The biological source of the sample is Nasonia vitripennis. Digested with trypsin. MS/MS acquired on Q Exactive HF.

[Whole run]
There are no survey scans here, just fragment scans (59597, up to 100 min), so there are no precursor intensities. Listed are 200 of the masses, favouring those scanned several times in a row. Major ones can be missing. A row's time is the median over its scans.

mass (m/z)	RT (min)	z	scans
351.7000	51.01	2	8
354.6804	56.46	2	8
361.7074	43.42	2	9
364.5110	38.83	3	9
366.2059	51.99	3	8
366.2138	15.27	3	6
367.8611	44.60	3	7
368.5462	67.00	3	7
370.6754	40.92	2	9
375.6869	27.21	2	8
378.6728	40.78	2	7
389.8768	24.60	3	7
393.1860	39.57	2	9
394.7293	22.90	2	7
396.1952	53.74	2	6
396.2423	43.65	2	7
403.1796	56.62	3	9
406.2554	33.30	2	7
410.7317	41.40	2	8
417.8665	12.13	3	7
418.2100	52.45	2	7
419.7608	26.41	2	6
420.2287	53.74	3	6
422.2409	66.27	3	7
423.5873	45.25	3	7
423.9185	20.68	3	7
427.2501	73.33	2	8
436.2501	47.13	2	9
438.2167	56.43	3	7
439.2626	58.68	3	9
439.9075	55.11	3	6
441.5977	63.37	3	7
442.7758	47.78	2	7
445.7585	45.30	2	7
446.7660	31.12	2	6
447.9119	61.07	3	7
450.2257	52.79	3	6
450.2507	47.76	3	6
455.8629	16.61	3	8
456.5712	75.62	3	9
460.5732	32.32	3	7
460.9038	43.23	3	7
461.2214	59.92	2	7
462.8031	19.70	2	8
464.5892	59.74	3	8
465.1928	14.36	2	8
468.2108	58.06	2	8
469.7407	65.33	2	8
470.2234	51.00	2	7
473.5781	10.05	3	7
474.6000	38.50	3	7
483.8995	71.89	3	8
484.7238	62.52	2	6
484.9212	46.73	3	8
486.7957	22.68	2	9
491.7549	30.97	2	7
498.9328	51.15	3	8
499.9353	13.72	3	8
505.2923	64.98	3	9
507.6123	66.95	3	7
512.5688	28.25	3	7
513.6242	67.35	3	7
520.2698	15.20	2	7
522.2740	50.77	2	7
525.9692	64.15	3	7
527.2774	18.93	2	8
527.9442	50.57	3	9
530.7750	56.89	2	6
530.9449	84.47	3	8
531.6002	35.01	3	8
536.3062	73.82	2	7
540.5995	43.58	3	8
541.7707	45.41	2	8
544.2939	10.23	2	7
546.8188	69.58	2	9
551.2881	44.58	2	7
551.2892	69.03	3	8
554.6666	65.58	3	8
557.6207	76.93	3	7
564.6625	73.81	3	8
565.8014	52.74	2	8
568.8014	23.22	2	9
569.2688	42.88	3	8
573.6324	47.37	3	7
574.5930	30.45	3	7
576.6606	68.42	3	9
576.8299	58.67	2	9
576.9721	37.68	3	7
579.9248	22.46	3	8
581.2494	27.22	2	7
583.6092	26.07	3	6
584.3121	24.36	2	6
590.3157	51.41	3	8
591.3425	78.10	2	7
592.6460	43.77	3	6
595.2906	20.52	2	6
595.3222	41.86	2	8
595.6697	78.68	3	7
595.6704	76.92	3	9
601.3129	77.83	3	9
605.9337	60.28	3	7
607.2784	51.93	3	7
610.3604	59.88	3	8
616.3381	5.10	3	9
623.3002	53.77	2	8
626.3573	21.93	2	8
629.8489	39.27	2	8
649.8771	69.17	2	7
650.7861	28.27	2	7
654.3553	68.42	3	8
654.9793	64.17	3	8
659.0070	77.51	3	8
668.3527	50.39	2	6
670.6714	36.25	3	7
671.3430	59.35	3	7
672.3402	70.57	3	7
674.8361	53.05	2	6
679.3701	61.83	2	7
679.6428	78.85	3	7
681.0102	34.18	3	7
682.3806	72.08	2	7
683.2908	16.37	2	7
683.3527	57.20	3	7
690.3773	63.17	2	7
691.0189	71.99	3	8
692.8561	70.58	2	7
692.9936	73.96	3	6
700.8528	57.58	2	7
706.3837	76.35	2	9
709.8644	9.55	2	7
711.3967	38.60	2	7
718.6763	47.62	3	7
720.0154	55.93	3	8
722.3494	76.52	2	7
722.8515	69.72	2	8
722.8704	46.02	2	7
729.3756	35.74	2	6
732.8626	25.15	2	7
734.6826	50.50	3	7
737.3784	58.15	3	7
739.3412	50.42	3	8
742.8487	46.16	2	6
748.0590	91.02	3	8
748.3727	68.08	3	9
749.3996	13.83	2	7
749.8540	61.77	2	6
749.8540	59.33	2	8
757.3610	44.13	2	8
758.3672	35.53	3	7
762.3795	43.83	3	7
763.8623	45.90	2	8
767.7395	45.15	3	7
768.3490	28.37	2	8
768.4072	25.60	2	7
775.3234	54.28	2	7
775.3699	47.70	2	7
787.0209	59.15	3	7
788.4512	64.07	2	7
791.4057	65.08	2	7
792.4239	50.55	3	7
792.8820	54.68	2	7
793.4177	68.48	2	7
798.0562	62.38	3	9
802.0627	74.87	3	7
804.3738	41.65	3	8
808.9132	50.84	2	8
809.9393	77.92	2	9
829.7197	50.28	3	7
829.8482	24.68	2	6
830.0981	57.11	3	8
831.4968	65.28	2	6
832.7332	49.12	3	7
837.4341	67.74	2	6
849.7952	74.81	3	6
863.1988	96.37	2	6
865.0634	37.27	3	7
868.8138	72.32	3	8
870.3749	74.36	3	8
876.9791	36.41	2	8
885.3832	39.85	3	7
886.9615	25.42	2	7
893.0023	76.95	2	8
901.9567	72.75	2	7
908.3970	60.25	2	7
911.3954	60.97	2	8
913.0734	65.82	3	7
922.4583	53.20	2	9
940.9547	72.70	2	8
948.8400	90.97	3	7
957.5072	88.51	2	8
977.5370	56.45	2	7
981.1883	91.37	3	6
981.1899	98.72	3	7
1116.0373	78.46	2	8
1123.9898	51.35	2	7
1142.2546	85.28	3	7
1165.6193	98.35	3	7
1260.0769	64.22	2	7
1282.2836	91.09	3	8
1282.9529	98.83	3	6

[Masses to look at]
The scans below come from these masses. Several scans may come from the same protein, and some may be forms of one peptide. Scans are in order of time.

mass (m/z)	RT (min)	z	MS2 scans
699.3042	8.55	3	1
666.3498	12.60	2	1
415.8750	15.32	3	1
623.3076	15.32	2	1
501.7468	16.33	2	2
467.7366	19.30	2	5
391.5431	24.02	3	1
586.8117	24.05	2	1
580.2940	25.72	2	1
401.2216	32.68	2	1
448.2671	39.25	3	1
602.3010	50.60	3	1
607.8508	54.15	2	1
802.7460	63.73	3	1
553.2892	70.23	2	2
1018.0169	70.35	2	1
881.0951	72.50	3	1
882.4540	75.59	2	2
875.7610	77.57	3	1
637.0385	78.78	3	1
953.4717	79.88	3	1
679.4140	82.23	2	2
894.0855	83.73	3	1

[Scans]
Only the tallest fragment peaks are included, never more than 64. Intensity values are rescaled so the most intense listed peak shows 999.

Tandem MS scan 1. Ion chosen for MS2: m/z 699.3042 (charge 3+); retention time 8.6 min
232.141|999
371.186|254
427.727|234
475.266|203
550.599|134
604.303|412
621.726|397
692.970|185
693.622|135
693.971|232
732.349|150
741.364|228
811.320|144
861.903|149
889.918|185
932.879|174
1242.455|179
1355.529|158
Leading candidate: SEDDDRHEEEIHEKDGR (confidence 0.90)
From: Glycylpeptide N-tetradecanoyltransferase (A0A7M7QFJ6)
Peak labels:
ion	m/z
y2 +GR	232.141
y4 +KD	475.266
y5 +E	604.303
y6 +H	741.364
y6 2+	371.186
y7 2+ +I	427.727
b10	1242.455
b10 2+	621.726
b11 +I	1355.529
b13 2+ +HE	811.320
b15 2+ +KD	932.879
precursor-NH3 3+	693.622

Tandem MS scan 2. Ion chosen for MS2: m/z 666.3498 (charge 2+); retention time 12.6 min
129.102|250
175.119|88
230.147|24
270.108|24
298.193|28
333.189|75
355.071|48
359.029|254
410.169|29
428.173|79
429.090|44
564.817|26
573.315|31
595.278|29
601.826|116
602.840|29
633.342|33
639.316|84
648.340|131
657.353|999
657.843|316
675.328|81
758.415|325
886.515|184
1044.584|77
Leading candidate: EGTGTKTPQVASR (confidence 0.99)
From: peptidylprolyl isomerase (A0A7M7Q270)
Peak labels:
ion	m/z
y1 +R	175.119
y3 +AS	333.189
y7	758.415
y8 +K	886.515
y10 +GT	1044.584
y11 2+ +T	573.315
y12 2+ +G	601.826
b7	675.328
b3-H2O	270.108
b5-H2O	428.173
precursor-H2O 2+	657.353
precursor-NH3 2+	657.843

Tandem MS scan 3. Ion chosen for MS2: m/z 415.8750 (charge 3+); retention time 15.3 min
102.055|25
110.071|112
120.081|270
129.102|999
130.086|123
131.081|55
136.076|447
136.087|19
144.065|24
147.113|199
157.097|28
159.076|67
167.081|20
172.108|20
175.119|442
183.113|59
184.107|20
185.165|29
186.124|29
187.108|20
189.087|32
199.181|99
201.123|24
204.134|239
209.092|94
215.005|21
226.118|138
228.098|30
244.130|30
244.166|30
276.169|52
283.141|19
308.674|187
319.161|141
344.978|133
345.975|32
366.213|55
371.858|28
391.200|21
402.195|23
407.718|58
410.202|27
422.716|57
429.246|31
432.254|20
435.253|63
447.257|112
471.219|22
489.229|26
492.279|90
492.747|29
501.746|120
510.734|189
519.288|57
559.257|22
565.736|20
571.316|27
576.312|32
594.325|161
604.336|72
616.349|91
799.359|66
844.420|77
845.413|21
Leading candidate: DKGTSYFKDGK (confidence 0.99)
From: peptidylprolyl isomerase (A0A7M7Q270)
Peak labels:
ion	m/z
y1 +K	147.113
y2 +G	204.134
y3 +D	319.161
y4 +K	447.257
y5 +F	594.325
y7 +SY	844.420
y7 2+	422.716
y9 2+ +GT	501.746
b2 +DK	244.130
b4 +GT	402.195
b5 +S	489.229
b7 +YF	799.359
y1-H2O	129.102
y1-NH3	130.086
y2-H2O	186.124
y2-NH3	187.108
y4-H2O	429.246
y5-H2O	576.312
y9-H2O 2+	492.747
b2-H2O	226.118
b3-H2O	283.141
b5-H2O	471.219
precursor-NH3 3+	410.202
internal GT-CO	131.081
internal GT	159.076
internal TS	189.087
internal FK	276.169
internal FKD	391.200
imm(F)	120.081
imm(Y)	136.076

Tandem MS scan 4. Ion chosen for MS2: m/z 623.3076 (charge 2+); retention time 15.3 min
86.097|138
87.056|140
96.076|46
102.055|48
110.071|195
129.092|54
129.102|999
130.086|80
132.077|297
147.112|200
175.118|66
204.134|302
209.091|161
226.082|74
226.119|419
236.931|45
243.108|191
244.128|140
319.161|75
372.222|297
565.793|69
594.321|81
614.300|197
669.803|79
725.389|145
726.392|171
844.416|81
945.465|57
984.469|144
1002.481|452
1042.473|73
Same neutral mass as scan 3, in a different charge state and at about the same time. Shared peaks include scan 3's b2, y1, y2, y3, y5 and y7.
Leading candidate: DKGTSYFKDGK (confidence 0.99)
From: peptidylprolyl isomerase (A0A7M7Q270)
Peak labels:
ion	m/z
y1 +K	147.112
y2 +G	204.134
y3 +D	319.161
y5 +FK	594.321
y7 +SY	844.416
y8 +T	945.465
y9 +G	1002.481
y10 2+ +K	565.793
b2 +DK	244.128
b9	1042.473
y1-H2O	129.102
y1-NH3	130.086
y9-H2O	984.469
b2-H2O	226.119
precursor-H2O 2+	614.300

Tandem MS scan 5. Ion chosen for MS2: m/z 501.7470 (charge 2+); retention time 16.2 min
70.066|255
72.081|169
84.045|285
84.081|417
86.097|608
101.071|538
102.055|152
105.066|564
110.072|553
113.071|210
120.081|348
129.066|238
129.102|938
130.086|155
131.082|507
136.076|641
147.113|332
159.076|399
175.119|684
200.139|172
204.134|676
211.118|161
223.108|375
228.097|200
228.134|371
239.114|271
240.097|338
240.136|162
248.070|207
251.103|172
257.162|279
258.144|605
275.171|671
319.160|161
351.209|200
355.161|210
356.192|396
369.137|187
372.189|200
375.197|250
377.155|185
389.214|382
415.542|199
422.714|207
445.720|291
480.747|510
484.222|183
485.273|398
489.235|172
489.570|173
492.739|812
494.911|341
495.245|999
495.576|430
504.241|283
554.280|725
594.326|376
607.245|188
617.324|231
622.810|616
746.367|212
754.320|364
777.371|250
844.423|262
Compared with scan 4, the neutral mass is about 243.12 Da lighter. The peaks in common include that scan's y1, y2, y3, y5 and y7.
Leading candidate: GTSYFKDGK (confidence 0.99)
From: peptidylprolyl isomerase (A0A7M7Q270)
Peak labels:
ion	m/z
y1 +K	147.113
y2 +G	204.134
y3 +D	319.160
y5 +FK	594.326
y7 +SY	844.423
y7 2+	422.714
b2 +GT	159.076
y1-H2O	129.102
y1-NH3	130.086
b3-H2O	228.097
a2	131.082
precursor-H2O 2+	492.739
imm(K-NH3)	84.081
imm(F)	120.081
imm(Y)	136.076
Probably co-isolated: QQELEAER, charge 2, m/z 501.75; its peaks: y1 175.119, y3 375.197, y4 504.241, y5 617.324, y6 746.367

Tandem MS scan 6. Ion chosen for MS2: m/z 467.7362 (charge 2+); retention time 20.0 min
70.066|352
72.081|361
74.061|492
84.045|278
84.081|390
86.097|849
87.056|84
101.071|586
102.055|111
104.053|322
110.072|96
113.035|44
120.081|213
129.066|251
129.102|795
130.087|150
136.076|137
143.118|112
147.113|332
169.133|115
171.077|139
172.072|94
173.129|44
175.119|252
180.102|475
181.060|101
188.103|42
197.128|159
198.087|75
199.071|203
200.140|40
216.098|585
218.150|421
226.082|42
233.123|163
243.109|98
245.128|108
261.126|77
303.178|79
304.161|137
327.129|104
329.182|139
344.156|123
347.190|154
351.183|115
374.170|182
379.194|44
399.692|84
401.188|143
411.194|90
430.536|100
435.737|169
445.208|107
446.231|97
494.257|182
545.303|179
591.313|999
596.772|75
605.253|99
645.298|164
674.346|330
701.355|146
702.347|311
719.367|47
Leading candidate: TNQPFEAK (confidence 0.99)
From: peptidylprolyl isomerase (A0A7M7Q270)
Peak labels:
ion	m/z
y1 +K	147.113
y2 +A	218.150
y3 +E	347.190
y4 +F	494.257
y5 +P	591.313
y6 +Q	719.367
b2 +TN	216.098
b3 +Q	344.156
y1-H2O	129.102
y1-NH3	130.087
y2-H2O	200.140
y3-H2O	329.182
y6-H2O	701.355
y6-NH3	702.347
y6-H2O 2+	351.183
b2-H2O	198.087
b2-NH3	199.071
b3-NH3	327.129
a1	74.061
a2	188.103
internal PFE	374.170
internal PFEA	445.208
imm(P)	70.066
imm(E-H2O)	84.045
imm(K-NH3)	84.081
imm(N)	87.056
imm(Q)	101.071
imm(E)	102.055
imm(F)	120.081

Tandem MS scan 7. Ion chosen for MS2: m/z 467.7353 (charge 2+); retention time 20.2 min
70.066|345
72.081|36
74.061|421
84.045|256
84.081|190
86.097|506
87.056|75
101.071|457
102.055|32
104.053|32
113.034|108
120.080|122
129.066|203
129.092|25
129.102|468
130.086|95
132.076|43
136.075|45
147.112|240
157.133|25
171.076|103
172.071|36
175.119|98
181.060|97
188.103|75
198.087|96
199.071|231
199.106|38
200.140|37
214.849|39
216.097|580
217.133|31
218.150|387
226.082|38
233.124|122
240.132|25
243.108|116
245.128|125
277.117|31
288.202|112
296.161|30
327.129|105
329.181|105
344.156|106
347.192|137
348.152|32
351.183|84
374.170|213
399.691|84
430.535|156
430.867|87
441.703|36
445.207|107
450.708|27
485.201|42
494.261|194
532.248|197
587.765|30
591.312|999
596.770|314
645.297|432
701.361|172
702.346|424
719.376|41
The same precursor as scan 6 and at about the same time. The peaks in common include that scan's b2, b3, y1, y2, y3, y4, y5 and y6.
Leading candidate: TNQPFEAK (confidence 0.99)
From: peptidylprolyl isomerase (A0A7M7Q270)
Peak labels:
ion	m/z
y1 +K	147.112
y2 +A	218.150
y3 +E	347.192
y4 +F	494.261
y5 +P	591.312
y5 2+	296.161
y6 +Q	719.376
b2 +TN	216.097
b3 +Q	344.156
y1-H2O	129.102
y1-NH3	130.086
y2-H2O	200.140
y3-H2O	329.181
y6-H2O	701.361
y6-NH3	702.346
y6-H2O 2+	351.183
b2-H2O	198.087
b2-NH3	199.071
b3-NH3	327.129
a1	74.061
a2	188.103
internal PF-CO	217.133
internal NQ	243.108
internal PF	245.128
internal FE	277.117
internal FEA	348.152
internal PFE	374.170
internal PFEA	445.207
imm(P)	70.066
imm(E-H2O)	84.045
imm(K-NH3)	84.081
imm(N)	87.056
imm(Q)	101.071
imm(E)	102.055
imm(F)	120.080

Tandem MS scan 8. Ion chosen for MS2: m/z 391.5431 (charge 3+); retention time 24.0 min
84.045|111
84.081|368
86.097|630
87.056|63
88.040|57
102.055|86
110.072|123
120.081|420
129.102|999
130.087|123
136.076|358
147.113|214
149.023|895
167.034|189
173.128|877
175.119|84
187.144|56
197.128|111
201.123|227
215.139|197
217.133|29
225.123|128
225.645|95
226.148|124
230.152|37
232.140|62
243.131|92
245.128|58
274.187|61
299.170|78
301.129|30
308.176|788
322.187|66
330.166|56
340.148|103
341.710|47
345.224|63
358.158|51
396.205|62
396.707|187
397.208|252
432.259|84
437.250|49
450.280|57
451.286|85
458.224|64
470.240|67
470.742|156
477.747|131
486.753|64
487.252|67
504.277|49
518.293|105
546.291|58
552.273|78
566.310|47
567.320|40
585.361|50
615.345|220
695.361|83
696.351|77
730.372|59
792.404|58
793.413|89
Leading candidate: SLELDPKNEK (confidence 0.99)
From: peptidylprolyl isomerase (A0A7M7Q270)
Peak labels:
ion	m/z
y1 +K	147.113
y4 +KNE	518.293
y5 +P	615.345
y5 2+	308.176
y6 +D	730.372
y8 2+ +EL	486.753
b2 +SL	201.123
b3 +E	330.166
y1-H2O	129.102
y1-NH3	130.087
y5-H2O 2+	299.170
y8-H2O 2+	477.747
a2	173.128
internal ELD-H2O	340.148
internal ELD	358.158
imm(E-H2O)	84.045
imm(K-NH3)	84.081
imm(L/I)	86.097
imm(N)	87.056
imm(D)	88.040
imm(E)	102.055
y8 2+ M+1	487.252

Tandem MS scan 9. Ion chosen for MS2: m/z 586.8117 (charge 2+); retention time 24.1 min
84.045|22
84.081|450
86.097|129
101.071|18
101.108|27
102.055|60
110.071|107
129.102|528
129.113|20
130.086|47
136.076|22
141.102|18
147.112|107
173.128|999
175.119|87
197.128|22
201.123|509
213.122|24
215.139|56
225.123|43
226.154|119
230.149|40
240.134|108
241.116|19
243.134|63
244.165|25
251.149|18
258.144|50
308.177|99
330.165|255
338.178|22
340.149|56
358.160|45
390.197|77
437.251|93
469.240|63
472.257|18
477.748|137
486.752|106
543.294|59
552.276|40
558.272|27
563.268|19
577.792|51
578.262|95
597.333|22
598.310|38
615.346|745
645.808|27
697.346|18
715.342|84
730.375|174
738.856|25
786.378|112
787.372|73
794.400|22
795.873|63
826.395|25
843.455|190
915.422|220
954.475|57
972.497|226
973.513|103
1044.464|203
Same neutral mass as scan 8, at another charge and at about the same time. The peaks in common include that scan's b2, b3, y1, y5, y5 2+, y6 and y8 2+.
Leading candidate: SLELDPKNEK (confidence 0.99)
From: peptidylprolyl isomerase (A0A7M7Q270)
Peak labels:
ion	m/z
y1 +K	147.112
y3 +NE	390.197
y5 +PK	615.346
y5 2+	308.177
y6 +D	730.375
y7 +L	843.455
y8 +E	972.497
y8 2+	486.752
y9 2+ +L	543.294
b2 +SL	201.123
b3 +E	330.165
b5 +LD	558.272
y1-H2O	129.102
y1-NH3	130.086
y2-H2O	258.144
y5-H2O	597.333
y8-H2O 2+	477.748
a2	173.128
internal LE-CO	215.139
internal LE-H2O	225.123
internal PK	226.154
internal LE	243.134
internal ELD-H2O	340.149
internal ELD	358.160
internal PKNE	469.240
imm(E-H2O)	84.045
imm(K-NH3)	84.081
imm(L/I)	86.097
imm(K)	101.108
imm(E)	102.055

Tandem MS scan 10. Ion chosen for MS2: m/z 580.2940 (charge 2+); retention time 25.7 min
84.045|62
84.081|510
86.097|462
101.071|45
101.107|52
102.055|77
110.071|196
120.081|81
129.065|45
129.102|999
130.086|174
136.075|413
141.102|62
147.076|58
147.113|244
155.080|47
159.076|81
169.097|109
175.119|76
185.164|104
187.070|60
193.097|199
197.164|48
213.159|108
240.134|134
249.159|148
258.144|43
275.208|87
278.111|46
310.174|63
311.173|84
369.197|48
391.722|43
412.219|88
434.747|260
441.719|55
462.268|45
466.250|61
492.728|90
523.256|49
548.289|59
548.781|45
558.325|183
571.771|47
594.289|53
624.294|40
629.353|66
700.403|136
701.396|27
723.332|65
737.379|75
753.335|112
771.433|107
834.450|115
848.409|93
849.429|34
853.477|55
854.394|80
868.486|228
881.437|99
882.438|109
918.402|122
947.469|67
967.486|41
Leading candidate: KLYANM[Oxidation]FEK (confidence 0.60); else none of these (confidence 0.40)
From: peptidylprolyl isomerase (A0A7M7Q270), if the peptide is right
Peak labels:
ion	m/z
y1 +K	147.113
y7	918.402
b6	737.379
y1-H2O	129.102
y1-NH3	130.086
y2-H2O	258.144
y8-CH4SO	967.486
a1	101.107
precursor-NH3 2+	571.771
imm(E-H2O)	84.045
imm(K-NH3)	84.081
imm(L/I)	86.097
imm(E)	102.055
imm(F)	120.081
imm(Y)	136.075

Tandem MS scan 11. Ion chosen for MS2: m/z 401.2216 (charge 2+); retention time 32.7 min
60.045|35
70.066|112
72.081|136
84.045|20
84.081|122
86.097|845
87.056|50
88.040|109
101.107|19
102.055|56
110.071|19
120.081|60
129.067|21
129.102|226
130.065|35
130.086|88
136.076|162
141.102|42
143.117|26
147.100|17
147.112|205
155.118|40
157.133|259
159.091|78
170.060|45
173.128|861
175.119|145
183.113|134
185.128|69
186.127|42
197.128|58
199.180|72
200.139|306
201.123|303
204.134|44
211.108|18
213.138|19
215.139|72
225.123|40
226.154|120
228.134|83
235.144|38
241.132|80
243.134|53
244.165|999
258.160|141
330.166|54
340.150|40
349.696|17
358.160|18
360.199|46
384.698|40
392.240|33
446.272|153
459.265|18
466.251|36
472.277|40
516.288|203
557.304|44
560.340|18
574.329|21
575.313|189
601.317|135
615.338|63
Against scan 8, the neutral mass is about 371.18 Da lighter. Recurring here: scan 8's b2, b3 and y1. Moved by the same mass: that scan's y5 to 244.165 (y2 here).
Leading candidate: SLELDPK (confidence 0.95)
From: peptidylprolyl isomerase (A0A7M7Q270)
Peak labels:
ion	m/z
y1 +K	147.112
y2 +P	244.165
y4 +LD	472.277
y5 +E	601.317
b2 +SL	201.123
b3 +E	330.166
y1-H2O	129.102
y1-NH3	130.086
y2-H2O	226.154
b2-H2O	183.113
a1	60.045
a2	173.128
internal LE-CO	215.139
internal LE-H2O	225.123
internal LE	243.134
internal ELD-H2O	340.150
internal ELD	358.160
imm(P)	70.066
imm(E-H2O)	84.045
imm(K-NH3)	84.081
imm(L/I)	86.097
imm(D)	88.040
imm(K)	101.107
imm(E)	102.055

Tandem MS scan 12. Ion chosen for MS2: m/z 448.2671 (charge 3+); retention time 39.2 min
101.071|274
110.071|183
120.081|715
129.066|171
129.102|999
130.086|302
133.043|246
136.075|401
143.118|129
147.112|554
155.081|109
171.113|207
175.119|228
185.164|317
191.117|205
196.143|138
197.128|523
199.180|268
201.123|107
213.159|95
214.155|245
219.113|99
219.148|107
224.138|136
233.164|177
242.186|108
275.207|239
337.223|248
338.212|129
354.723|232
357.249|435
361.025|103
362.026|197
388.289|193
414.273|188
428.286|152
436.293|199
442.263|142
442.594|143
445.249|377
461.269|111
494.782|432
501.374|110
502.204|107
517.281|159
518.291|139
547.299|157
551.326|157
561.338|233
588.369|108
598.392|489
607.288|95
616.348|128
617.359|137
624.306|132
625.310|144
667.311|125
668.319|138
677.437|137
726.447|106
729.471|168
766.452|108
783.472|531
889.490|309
Leading candidate: QIIVC[Carbamidomethyl]NNLIKK (confidence 0.99)
From: peptidylprolyl isomerase (A0A7M7Q270)
Peak labels:
ion	m/z
y1 +K	147.112
y2 +K	275.207
y3 +I	388.289
y4 +L	501.374
y7 +C[Carbamidomethyl]NN	889.490
y7 2+	445.249
y8 2+ +V	494.782
y9 2+ +I	551.326
y1-H2O	129.102
y1-NH3	130.086
y5-NH3	598.392
b2-H2O	224.138
b3-H2O	337.223
b4-H2O	436.293
a1	101.071
a2	214.155
precursor-H2O 3+	442.263
precursor-NH3 3+	442.594
internal C[Carbamidomethyl]NNL	502.204
imm(C(cam))	133.043
Probably co-isolated: LGQGLAPIK, charge 2, m/z 448.78; its peaks: b2 171.113, y3 357.249, y4 428.286, y7 726.447, y8 783.472

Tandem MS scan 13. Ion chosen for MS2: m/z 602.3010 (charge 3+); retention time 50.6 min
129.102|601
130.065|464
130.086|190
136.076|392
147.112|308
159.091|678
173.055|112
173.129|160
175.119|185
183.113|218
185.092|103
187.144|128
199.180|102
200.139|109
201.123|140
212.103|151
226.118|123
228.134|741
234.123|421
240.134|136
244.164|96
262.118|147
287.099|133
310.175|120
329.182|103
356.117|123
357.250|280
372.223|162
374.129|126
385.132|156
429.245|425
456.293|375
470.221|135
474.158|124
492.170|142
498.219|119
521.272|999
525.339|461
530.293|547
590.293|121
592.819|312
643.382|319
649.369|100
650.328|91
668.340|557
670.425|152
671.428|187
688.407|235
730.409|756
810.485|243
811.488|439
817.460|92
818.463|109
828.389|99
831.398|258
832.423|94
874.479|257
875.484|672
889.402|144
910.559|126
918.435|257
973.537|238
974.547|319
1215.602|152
Leading candidate: NFEKAPDSWSLTGPQK (confidence 0.99)
From: peptidylprolyl isomerase (A0A7M7Q270)
Peak labels:
ion	m/z
y1 +K	147.112
y3 +PQ	372.223
y4 +G	429.245
y5 +T	530.293
y6 +L	643.382
y7 +S	730.409
y11	1215.602
b2 +NF	262.118
b5 +EKA	590.293
b8 +PDS	889.402
y1-H2O	129.102
y1-NH3	130.086
a2	234.123
internal EKA	329.182
imm(W)	159.091

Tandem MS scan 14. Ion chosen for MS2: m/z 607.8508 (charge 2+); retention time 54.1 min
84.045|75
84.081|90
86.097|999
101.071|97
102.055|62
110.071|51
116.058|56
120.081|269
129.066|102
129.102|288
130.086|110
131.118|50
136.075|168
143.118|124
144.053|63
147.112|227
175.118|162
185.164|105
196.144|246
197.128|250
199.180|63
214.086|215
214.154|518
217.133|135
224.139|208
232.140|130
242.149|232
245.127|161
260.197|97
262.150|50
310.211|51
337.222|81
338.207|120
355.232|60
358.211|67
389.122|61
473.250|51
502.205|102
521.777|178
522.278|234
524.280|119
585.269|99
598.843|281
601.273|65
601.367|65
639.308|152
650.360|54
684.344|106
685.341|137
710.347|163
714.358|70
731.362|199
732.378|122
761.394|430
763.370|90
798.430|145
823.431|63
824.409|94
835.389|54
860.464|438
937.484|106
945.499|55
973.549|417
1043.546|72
Against scan 12, the neutral mass is about 128.09 Da lighter. Shared peaks include that scan's y1. Moved by the same mass: scan 12's y3 to 260.197 (y2 here), y7 to 761.394 (y6 here).
Leading candidate: QIIVC[Carbamidomethyl]NNLIK (confidence 0.99)
From: peptidylprolyl isomerase (A0A7M7Q270)
Peak labels:
ion	m/z
y1 +K	147.112
y2 +I	260.197
y5 +NNL	601.367
y6 +C[Carbamidomethyl]	761.394
y7 +V	860.464
y8 +I	973.549
b2 +QI	242.149
b3 +I	355.232
y1-H2O	129.102
y1-NH3	130.086
b2-H2O	224.139
b3-H2O	337.222
b3-NH3	338.207
b7-H2O	824.409
b8-H2O	937.484
a1	101.071
a2	214.154
precursor-H2O 2+	598.843
internal C[Carbamidomethyl]NN	389.122
internal C[Carbamidomethyl]NNL	502.205
imm(Q-NH3)	84.045
imm(K-NH3)	84.081
imm(L/I)	86.097

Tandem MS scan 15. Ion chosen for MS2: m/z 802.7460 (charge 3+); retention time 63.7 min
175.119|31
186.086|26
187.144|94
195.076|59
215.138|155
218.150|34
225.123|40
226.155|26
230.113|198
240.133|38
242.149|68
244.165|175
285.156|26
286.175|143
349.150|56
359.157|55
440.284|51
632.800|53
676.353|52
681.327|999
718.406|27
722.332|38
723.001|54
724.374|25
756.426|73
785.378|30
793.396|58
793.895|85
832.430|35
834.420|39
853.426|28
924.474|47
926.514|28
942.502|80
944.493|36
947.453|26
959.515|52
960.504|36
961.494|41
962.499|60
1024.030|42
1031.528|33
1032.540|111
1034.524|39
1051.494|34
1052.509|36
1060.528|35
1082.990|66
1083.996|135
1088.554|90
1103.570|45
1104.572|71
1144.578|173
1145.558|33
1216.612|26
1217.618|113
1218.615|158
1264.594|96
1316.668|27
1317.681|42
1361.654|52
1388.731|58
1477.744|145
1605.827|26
Leading candidate: TQEEALQKPYQFWSTQPVPK via the M+1 peak (confidence 0.99)
From: Glycylpeptide N-tetradecanoyltransferase (A0A7M7QFJ6)
Peak labels:
ion	m/z
y2 +PK	244.165
y4 +PV	440.284
y7 +STQ	756.426
y8 +W	942.502
y10 +QF	1217.618
y12 +PY	1477.744
y13 +K	1605.827
y16 2+ +ALQ	959.515
y17 2+ +E	1024.030
y18 2+ +E	1088.554
b2 +TQ	230.113
b3 +E	359.157
b11	1316.668
y2-H2O	226.155
internal PYQFW	722.332
y10 M+1	1218.615
b11 M+1	1317.681

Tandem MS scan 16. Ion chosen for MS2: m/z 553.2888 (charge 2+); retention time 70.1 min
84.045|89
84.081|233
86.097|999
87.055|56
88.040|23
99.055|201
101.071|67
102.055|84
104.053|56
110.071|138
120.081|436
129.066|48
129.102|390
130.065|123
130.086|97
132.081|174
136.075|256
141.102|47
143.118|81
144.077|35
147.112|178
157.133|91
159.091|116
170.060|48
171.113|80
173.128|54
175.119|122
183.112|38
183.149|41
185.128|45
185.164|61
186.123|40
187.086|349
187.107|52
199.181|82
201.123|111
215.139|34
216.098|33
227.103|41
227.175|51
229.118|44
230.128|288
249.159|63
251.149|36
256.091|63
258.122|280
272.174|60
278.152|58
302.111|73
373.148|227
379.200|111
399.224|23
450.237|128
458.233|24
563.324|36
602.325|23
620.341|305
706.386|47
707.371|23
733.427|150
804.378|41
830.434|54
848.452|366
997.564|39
Leading candidate: AWDIGIATMK (confidence 0.99)
From: peptidylprolyl isomerase (A0A7M7Q270)
Peak labels:
ion	m/z
y1 +K	147.112
y2 +M	278.152
y3 +T	379.200
y4 +A	450.237
y5 +I	563.324
y6 +G	620.341
y7 +I	733.427
y8 +D	848.452
b2 +AW	258.122
b3 +D	373.148
y1-H2O	129.102
y1-NH3	130.086
y6-H2O	602.325
y8-H2O	830.434
a2	230.128
internal IG-CO	143.118
internal IA-CO	157.133
internal IG	171.113
internal IA	185.128
internal DI-CO	201.123
internal DI	229.118
internal WD	302.111
internal DIGI	399.224
imm(K-NH3)	84.081
imm(L/I)	86.097
imm(D)	88.040
imm(M)	104.053
imm(W)	159.091

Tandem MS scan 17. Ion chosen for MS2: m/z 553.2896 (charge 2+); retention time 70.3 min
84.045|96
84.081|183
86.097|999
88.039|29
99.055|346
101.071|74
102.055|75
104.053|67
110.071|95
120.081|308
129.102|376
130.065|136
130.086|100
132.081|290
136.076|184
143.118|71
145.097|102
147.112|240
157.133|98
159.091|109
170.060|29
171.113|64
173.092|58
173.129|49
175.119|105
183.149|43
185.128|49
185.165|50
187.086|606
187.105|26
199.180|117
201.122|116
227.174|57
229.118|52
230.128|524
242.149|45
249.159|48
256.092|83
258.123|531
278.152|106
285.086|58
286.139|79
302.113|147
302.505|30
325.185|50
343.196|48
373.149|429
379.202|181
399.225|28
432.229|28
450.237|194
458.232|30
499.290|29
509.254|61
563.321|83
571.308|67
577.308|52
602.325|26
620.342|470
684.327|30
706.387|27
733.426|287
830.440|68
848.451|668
Same precursor as scan 16 and at about the same time. Shared peaks include scan 16's y1, y2, y3, y4, y5, y6, y7 and y8.
Leading candidate: AWDIGIATMK (confidence 0.99)
From: peptidylprolyl isomerase (A0A7M7Q270)
Peak labels:
ion	m/z
y1 +K	147.112
y2 +M	278.152
y3 +T	379.202
y4 +A	450.237
y5 +I	563.321
y6 +G	620.342
y7 +I	733.426
y8 +D	848.451
b2 +AW	258.123
b3 +D	373.149
y1-H2O	129.102
y1-NH3	130.086
y4-H2O	432.229
y8-H2O	830.440
y9-NH3 2+	509.254
a2	230.128
internal IG-CO	143.118
internal AT-CO	145.097
internal IA-CO	157.133
internal IG	171.113
internal AT	173.092
internal IA	185.128
internal DI-CO	201.122
internal DI	229.118
internal GIA	242.149
internal DIG	286.139
internal WD	302.113
internal GIAT	343.196
internal DIGI	399.225
imm(K-NH3)	84.081
imm(L/I)	86.097
imm(D)	88.039
imm(M)	104.053
imm(W)	159.091

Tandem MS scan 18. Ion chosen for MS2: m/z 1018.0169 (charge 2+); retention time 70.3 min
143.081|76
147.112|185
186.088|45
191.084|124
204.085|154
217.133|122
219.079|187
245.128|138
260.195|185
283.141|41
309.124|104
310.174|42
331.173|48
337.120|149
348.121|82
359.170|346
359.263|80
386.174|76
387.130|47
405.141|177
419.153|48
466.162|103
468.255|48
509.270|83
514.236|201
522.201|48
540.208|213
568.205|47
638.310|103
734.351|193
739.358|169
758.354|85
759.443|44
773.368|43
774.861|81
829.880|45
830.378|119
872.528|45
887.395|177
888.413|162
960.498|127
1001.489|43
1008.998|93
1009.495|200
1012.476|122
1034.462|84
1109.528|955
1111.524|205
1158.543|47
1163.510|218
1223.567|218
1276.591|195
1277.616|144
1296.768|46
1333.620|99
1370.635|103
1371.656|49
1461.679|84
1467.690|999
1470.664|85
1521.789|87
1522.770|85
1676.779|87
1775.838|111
Leading candidate: DRNQPFEFELGQSQVIK (confidence 0.99)
From: peptidylprolyl isomerase (A0A7M7Q270)
Peak labels:
ion	m/z
y1 +K	147.112
y2 +I	260.195
y3 +V	359.263
y7	759.443
y8 +L	872.528
y13	1521.789
y16 2+ +RNQ	960.498
b3 +DRN	386.174
b4 +Q	514.236
b6 +PF	758.354
b7 +E	887.395
b8 +F	1034.462
b9 +E	1163.510
b10 +L	1276.591
b11 +G	1333.620
b12 +Q	1461.679
b13 2+ +S	774.861
b14 +Q	1676.779
b15 +V	1775.838
b15 2+	888.413
b14-H2O 2+	829.880
b14-NH3 2+	830.378
precursor-H2O 2+	1008.998
precursor-NH3 2+	1009.495
Probably co-isolated: SMEGYPFNPC[Carbamidomethyl]LTEAQYK, charge 2, m/z 1017.95; its peaks: b2 219.079, y2 310.174, b3 348.121, b4 405.141, y4 509.270, b5 568.205, y5 638.310, y6 739.358, y8 1012.476, y9 1109.528, y10 1223.567, y11 1370.635, y12 1467.690

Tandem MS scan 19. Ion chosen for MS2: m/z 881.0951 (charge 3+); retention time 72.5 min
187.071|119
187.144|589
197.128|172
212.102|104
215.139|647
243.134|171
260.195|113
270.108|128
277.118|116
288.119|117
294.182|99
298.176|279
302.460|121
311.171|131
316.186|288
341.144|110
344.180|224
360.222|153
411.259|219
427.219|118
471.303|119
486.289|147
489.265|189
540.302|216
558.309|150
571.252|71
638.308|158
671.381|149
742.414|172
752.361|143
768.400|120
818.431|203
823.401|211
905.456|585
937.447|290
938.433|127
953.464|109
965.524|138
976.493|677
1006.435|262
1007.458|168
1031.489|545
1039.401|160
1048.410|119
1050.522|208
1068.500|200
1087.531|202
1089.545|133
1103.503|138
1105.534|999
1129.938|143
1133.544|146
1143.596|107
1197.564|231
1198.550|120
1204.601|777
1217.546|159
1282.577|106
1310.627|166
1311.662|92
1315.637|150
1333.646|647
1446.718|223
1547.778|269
Leading candidate: DATAFEKENPNILM[Oxidation]LNANGTGEFK via the M+1 peak (confidence 0.99)
From: peptidylprolyl isomerase (A0A7M7Q270)
Peak labels:
ion	m/z
y2 +FK	294.182
y6	638.308
y7 +N	752.361
y8 +A	823.401
y9 +N	937.447
y10 +L	1050.522
y11 +M[Oxidation]	1197.564
y12 +L	1310.627
b2 +DA	187.071
b3 +T	288.119
b9	1006.435
b10 +P	1103.503
b11 +N	1217.546
b3-H2O	270.108
b4-H2O	341.144

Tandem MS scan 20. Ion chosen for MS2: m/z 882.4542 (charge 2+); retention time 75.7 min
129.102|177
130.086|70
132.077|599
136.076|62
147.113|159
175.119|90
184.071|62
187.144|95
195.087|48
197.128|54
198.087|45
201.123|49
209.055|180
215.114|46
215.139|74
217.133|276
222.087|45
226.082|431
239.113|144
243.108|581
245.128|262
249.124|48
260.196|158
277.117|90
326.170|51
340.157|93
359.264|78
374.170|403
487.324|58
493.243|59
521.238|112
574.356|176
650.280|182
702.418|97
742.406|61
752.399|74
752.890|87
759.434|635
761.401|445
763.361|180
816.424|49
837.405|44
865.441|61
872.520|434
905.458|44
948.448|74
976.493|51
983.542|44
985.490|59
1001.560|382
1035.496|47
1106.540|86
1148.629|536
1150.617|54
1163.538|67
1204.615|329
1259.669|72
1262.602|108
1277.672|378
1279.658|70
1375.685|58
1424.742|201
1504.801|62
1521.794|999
Compared with scan 18, this peptide measures about 271.13 Da lighter. Recurring here: scan 18's y1, y2, y3, y7, y8 and y13. Shifted by that mass: that scan's b4 to 243.108 (b2 here).
Leading candidate: NQPFEFELGQSQVIK (confidence 0.99)
From: peptidylprolyl isomerase (A0A7M7Q270)
Peak labels:
ion	m/z
y1 +K	147.113
y2 +I	260.196
y3 +V	359.264
y4 +Q	487.324
y5 +S	574.356
y6 +Q	702.418
y7 +G	759.434
y8 +L	872.520
y9 +E	1001.560
y10 +F	1148.629
y11 +E	1277.672
y12 +F	1424.742
y13 +P	1521.794
y13 2+	761.401
b2 +NQ	243.108
y1-H2O	129.102
y1-NH3	130.086
y7-NH3	742.406
y9-H2O	983.542
y11-H2O	1259.669
y13-H2O 2+	752.399
y13-NH3 2+	752.890
y14-H2O 2+	816.424
b2-NH3	226.082
a2	215.114
internal PF-CO	217.133
internal PF	245.128
internal FE-CO	249.124
internal FE	277.117
internal PFE	374.170
internal PFEF	521.238
internal PFEFE	650.280
internal PFEFEL	763.361

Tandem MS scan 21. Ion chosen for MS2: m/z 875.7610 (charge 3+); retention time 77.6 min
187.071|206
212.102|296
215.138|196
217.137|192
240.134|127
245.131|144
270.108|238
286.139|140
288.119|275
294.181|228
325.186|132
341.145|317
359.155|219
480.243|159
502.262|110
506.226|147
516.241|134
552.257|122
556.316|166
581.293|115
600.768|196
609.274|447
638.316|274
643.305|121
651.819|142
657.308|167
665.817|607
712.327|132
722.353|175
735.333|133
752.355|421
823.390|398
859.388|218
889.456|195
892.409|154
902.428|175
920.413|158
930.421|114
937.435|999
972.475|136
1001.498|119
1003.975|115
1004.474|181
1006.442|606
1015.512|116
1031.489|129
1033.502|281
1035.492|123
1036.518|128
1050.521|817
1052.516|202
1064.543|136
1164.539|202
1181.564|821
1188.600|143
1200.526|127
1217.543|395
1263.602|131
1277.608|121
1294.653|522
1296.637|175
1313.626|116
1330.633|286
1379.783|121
Leading candidate: DATAFEKENPNILMLNANGTGEFK via the M+1 peak (confidence 0.99)
From: peptidylprolyl isomerase (A0A7M7Q270)
Peak labels:
ion	m/z
y2 +FK	294.181
y4 +GE	480.243
y5 +T	581.293
y6 +G	638.316
y7 +N	752.355
y8 +A	823.390
y9 +N	937.435
y10 +L	1050.521
y11 +M	1181.564
y12 +L	1294.653
b2 +DA	187.071
b3 +T	288.119
b4 +A	359.155
b5 +F	506.226
b8 +EKE	892.409
b9 +N	1006.442
b10 2+ +P	552.257
b11 +N	1217.543
b11 2+	609.274
b12 +I	1330.633
b12 2+	665.817
b13 2+ +L	722.353
y7-NH3	735.333
y9-NH3	920.413
y10-NH3	1033.502
y11-NH3	1164.539
y12-NH3	1277.608
b3-H2O	270.108
b4-H2O	341.145
b11-NH3	1200.526
b11-NH3 2+	600.768
b12-NH3 2+	657.308
internal NP	212.102
internal LM-CO	217.137
internal LM	245.131
internal PNI	325.186

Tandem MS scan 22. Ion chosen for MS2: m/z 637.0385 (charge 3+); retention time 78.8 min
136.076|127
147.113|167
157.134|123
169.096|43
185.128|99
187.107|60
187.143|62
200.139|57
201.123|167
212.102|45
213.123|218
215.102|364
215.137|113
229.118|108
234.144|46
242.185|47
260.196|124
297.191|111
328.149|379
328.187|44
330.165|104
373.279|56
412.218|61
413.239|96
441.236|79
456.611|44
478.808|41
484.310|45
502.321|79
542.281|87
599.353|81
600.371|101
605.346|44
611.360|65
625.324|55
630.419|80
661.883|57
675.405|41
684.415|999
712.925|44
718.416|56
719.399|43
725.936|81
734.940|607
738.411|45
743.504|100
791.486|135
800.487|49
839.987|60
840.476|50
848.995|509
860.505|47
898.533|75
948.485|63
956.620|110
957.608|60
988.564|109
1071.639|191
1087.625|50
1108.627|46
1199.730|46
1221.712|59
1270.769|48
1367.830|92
Leading candidate: [Acetyl]-AVDITPAKDGGVLKEILK (confidence 0.99)
From: peptidylprolyl isomerase (A0A7M7Q270)
Peak labels:
ion	m/z
y1 +K	147.113
y2 +L	260.196
y3 +I	373.279
y3 2+	187.143
y4 +E	502.321
y5 +K	630.419
y6 +L	743.504
y9 +GGV	956.620
y9 2+	478.808
y10 +D	1071.639
y11 +K	1199.730
y11 2+	600.371
y12 +A	1270.769
y13 +P	1367.830
y13 2+	684.415
y14 2+ +T	734.940
y15 2+ +I	791.486
y16 2+ +D	848.995
y17 2+ +V	898.533
y17 3+	599.353
b2 +[Acetyl]-AV	213.123
b3 +D	328.149
b4 +I	441.236
b5 +T	542.281
y2-H2O	242.185
y4-H2O	484.310
y13-H2O 2+	675.405
y14-H2O 2+	725.936
y16-H2O 2+	839.987
y16-NH3 2+	840.476
a2	185.128
a4	413.239
internal PA	169.096
internal VD-CO	187.107
internal AK	200.139
internal DI-CO	201.123
internal VD	215.102
internal IT	215.137
internal DI	229.118
internal PAK	297.191
internal VDI	328.187
internal DIT	330.165
internal PAKD	412.218

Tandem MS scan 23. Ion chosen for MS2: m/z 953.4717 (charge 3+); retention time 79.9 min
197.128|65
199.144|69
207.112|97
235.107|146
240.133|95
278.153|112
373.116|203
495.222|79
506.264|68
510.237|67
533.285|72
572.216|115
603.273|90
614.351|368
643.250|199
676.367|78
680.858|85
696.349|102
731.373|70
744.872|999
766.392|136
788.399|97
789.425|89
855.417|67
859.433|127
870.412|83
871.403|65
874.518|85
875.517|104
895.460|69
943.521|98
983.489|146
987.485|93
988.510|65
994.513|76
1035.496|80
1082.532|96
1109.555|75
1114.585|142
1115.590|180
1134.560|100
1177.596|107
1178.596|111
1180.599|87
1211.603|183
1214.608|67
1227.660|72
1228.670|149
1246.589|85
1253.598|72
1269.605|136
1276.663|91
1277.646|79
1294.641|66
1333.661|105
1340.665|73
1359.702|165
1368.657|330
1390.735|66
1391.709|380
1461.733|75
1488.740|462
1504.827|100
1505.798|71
Leading candidate: YAFGAAGKPEYNVPPNADVEFIVEMK via the M+2 peak (confidence 0.99)
From: peptidylprolyl isomerase (A0A7M7Q270)
Peak labels:
ion	m/z
y2 +MK	278.153
y4 +VE	506.264
y7 +EFI	895.460
y8 +V	994.513
y9 +D	1109.555
y10 +A	1180.599
y11 +N	1294.641
y12 +P	1391.709
y12 2+	696.349
y13 +P	1488.740
y13 2+	744.872
b2 +YA	235.107
b5 +FGA	510.237
b8 +AGK	766.392
b12	1269.605
b13 +V	1368.657
a2	207.112
a13	1340.665
internal VP	197.128
internal PPNAD	495.222

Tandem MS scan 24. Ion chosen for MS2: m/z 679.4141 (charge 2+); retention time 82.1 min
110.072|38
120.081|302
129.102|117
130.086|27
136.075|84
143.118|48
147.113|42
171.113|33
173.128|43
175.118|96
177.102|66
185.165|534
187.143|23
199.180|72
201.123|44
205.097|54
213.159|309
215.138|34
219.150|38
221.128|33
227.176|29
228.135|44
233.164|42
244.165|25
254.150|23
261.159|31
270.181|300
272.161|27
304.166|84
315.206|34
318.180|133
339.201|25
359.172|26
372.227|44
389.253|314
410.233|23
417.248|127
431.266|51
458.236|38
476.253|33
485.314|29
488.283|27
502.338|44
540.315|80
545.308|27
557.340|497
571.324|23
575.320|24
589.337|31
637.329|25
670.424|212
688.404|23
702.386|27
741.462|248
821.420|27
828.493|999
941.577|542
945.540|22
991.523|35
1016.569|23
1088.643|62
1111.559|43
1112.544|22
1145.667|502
Leading candidate: LVGFISAIPATLR (confidence 0.99)
From: Glycylpeptide N-tetradecanoyltransferase (A0A7M7QFJ6)
Peak labels:
ion	m/z
y1 +R	175.118
y3 +TL	389.253
y5 +PA	557.340
y6 +I	670.424
y7 +A	741.462
y8 +S	828.493
y9 +I	941.577
y10 +F	1088.643
y11 +G	1145.667
b2 +LV	213.159
b3 +G	270.181
b4 +F	417.248
b7 +ISA	688.404
y3-NH3	372.227
y5-NH3	540.315
a2	185.165
internal IS-CO	173.128
internal GF-CO	177.102
internal TL-CO	187.143
internal IS	201.123
internal GF	205.097
internal TL	215.138
internal FI-CO	233.164
internal ISA-H2O	254.150
internal FI	261.159
internal ISA	272.161
internal VGF	304.166
internal GFI	318.180
imm(F)	120.081

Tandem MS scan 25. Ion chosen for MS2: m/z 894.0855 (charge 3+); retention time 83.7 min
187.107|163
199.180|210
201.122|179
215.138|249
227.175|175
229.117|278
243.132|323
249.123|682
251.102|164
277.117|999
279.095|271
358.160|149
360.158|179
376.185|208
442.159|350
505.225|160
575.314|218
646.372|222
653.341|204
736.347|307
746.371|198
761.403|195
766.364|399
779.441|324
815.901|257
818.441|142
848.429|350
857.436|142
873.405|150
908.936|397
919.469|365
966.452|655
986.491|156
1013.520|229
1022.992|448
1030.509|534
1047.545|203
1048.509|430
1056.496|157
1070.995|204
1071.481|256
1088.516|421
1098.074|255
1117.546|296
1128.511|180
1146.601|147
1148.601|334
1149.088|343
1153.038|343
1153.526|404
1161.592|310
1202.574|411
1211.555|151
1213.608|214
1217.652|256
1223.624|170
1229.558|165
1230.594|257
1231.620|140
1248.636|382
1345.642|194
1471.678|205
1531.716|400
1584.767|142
Leading candidate: FEVEMIDWVGEDLSPDKDEGITR (confidence 0.99)
From: peptidylprolyl isomerase (A0A7M7Q270)
Peak labels:
ion	m/z
y5	575.314
y7 +KD	818.441
y9 +PD	1030.509
y10 +S	1117.546
y12 +DL	1345.642
y14 +GE	1531.716
y14 2+	766.364
y15 2+ +V	815.901
y16 2+ +W	908.936
y17 2+ +D	966.452
y18 2+ +I	1022.992
y19 2+ +M	1088.516
y20 2+ +E	1153.038
y21 2+ +V	1202.574
b2 +FE	277.117
b3 +V	376.185
b4 +E	505.225
y11-NH3	1213.608
a2	249.123
internal LS	201.122
internal IT	215.138
internal EV	229.117
internal EVE	358.160
internal VEM	360.158

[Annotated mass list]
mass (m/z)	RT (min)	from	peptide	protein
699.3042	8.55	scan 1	SEDDDRHEEEIHEKDGR	Glycylpeptide N-tetradecanoyltransferase (A0A7M7QFJ6)
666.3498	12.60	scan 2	EGTGTKTPQVASR	peptidylprolyl isomerase (A0A7M7Q270)
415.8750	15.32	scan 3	DKGTSYFKDGK	peptidylprolyl isomerase (A0A7M7Q270)
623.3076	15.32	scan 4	DKGTSYFKDGK	peptidylprolyl isomerase (A0A7M7Q270)
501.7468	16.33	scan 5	GTSYFKDGK	peptidylprolyl isomerase (A0A7M7Q270)
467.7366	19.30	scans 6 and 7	TNQPFEAK	peptidylprolyl isomerase (A0A7M7Q270)
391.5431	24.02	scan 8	SLELDPKNEK	peptidylprolyl isomerase (A0A7M7Q270)
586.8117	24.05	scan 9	SLELDPKNEK	peptidylprolyl isomerase (A0A7M7Q270)
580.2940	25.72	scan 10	KLYANM[Oxidation]FEK (uncertain)	peptidylprolyl isomerase (A0A7M7Q270), if the peptide is right
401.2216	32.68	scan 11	SLELDPK	peptidylprolyl isomerase (A0A7M7Q270)
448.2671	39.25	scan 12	QIIVC[Carbamidomethyl]NNLIKK	peptidylprolyl isomerase (A0A7M7Q270)
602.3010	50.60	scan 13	NFEKAPDSWSLTGPQK	peptidylprolyl isomerase (A0A7M7Q270)
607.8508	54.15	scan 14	QIIVC[Carbamidomethyl]NNLIK	peptidylprolyl isomerase (A0A7M7Q270)
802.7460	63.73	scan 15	TQEEALQKPYQFWSTQPVPK via the M+1 peak	Glycylpeptide N-tetradecanoyltransferase (A0A7M7QFJ6)
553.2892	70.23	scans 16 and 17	AWDIGIATMK	peptidylprolyl isomerase (A0A7M7Q270)
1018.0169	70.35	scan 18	DRNQPFEFELGQSQVIK	peptidylprolyl isomerase (A0A7M7Q270)
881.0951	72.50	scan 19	DATAFEKENPNILM[Oxidation]LNANGTGEFK via the M+1 peak	peptidylprolyl isomerase (A0A7M7Q270)
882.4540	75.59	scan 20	NQPFEFELGQSQVIK	peptidylprolyl isomerase (A0A7M7Q270)
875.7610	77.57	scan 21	DATAFEKENPNILMLNANGTGEFK via the M+1 peak	peptidylprolyl isomerase (A0A7M7Q270)
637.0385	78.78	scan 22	[Acetyl]-AVDITPAKDGGVLKEILK	peptidylprolyl isomerase (A0A7M7Q270)
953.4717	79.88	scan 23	YAFGAAGKPEYNVPPNADVEFIVEMK via the M+2 peak	peptidylprolyl isomerase (A0A7M7Q270)
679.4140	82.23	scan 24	LVGFISAIPATLR	Glycylpeptide N-tetradecanoyltransferase (A0A7M7QFJ6)
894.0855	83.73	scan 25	FEVEMIDWVGEDLSPDKDEGITR	peptidylprolyl isomerase (A0A7M7Q270)

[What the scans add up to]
- Scans 1, 15 and 24: 3 peptides of Glycylpeptide N-tetradecanoyltransferase (A0A7M7QFJ6). These scans cover residues 19-35, 104-123 and 218-230 of its 493 residues.
- Scans 2, 3, 4, 5, 6, 7, 8, 9, 11, 12, 13, 14, 16, 17, 18, 19, 20, 21, 22, 23 and 25: 16 peptides of peptidylprolyl isomerase (A0A7M7Q270). These scans cover residues 2-32, 52-78, 110-132, 205-246, 255-265, 314-321, 327-336, 374-384 and 436-459 of its 461 residues. Scan 10 may belong here too.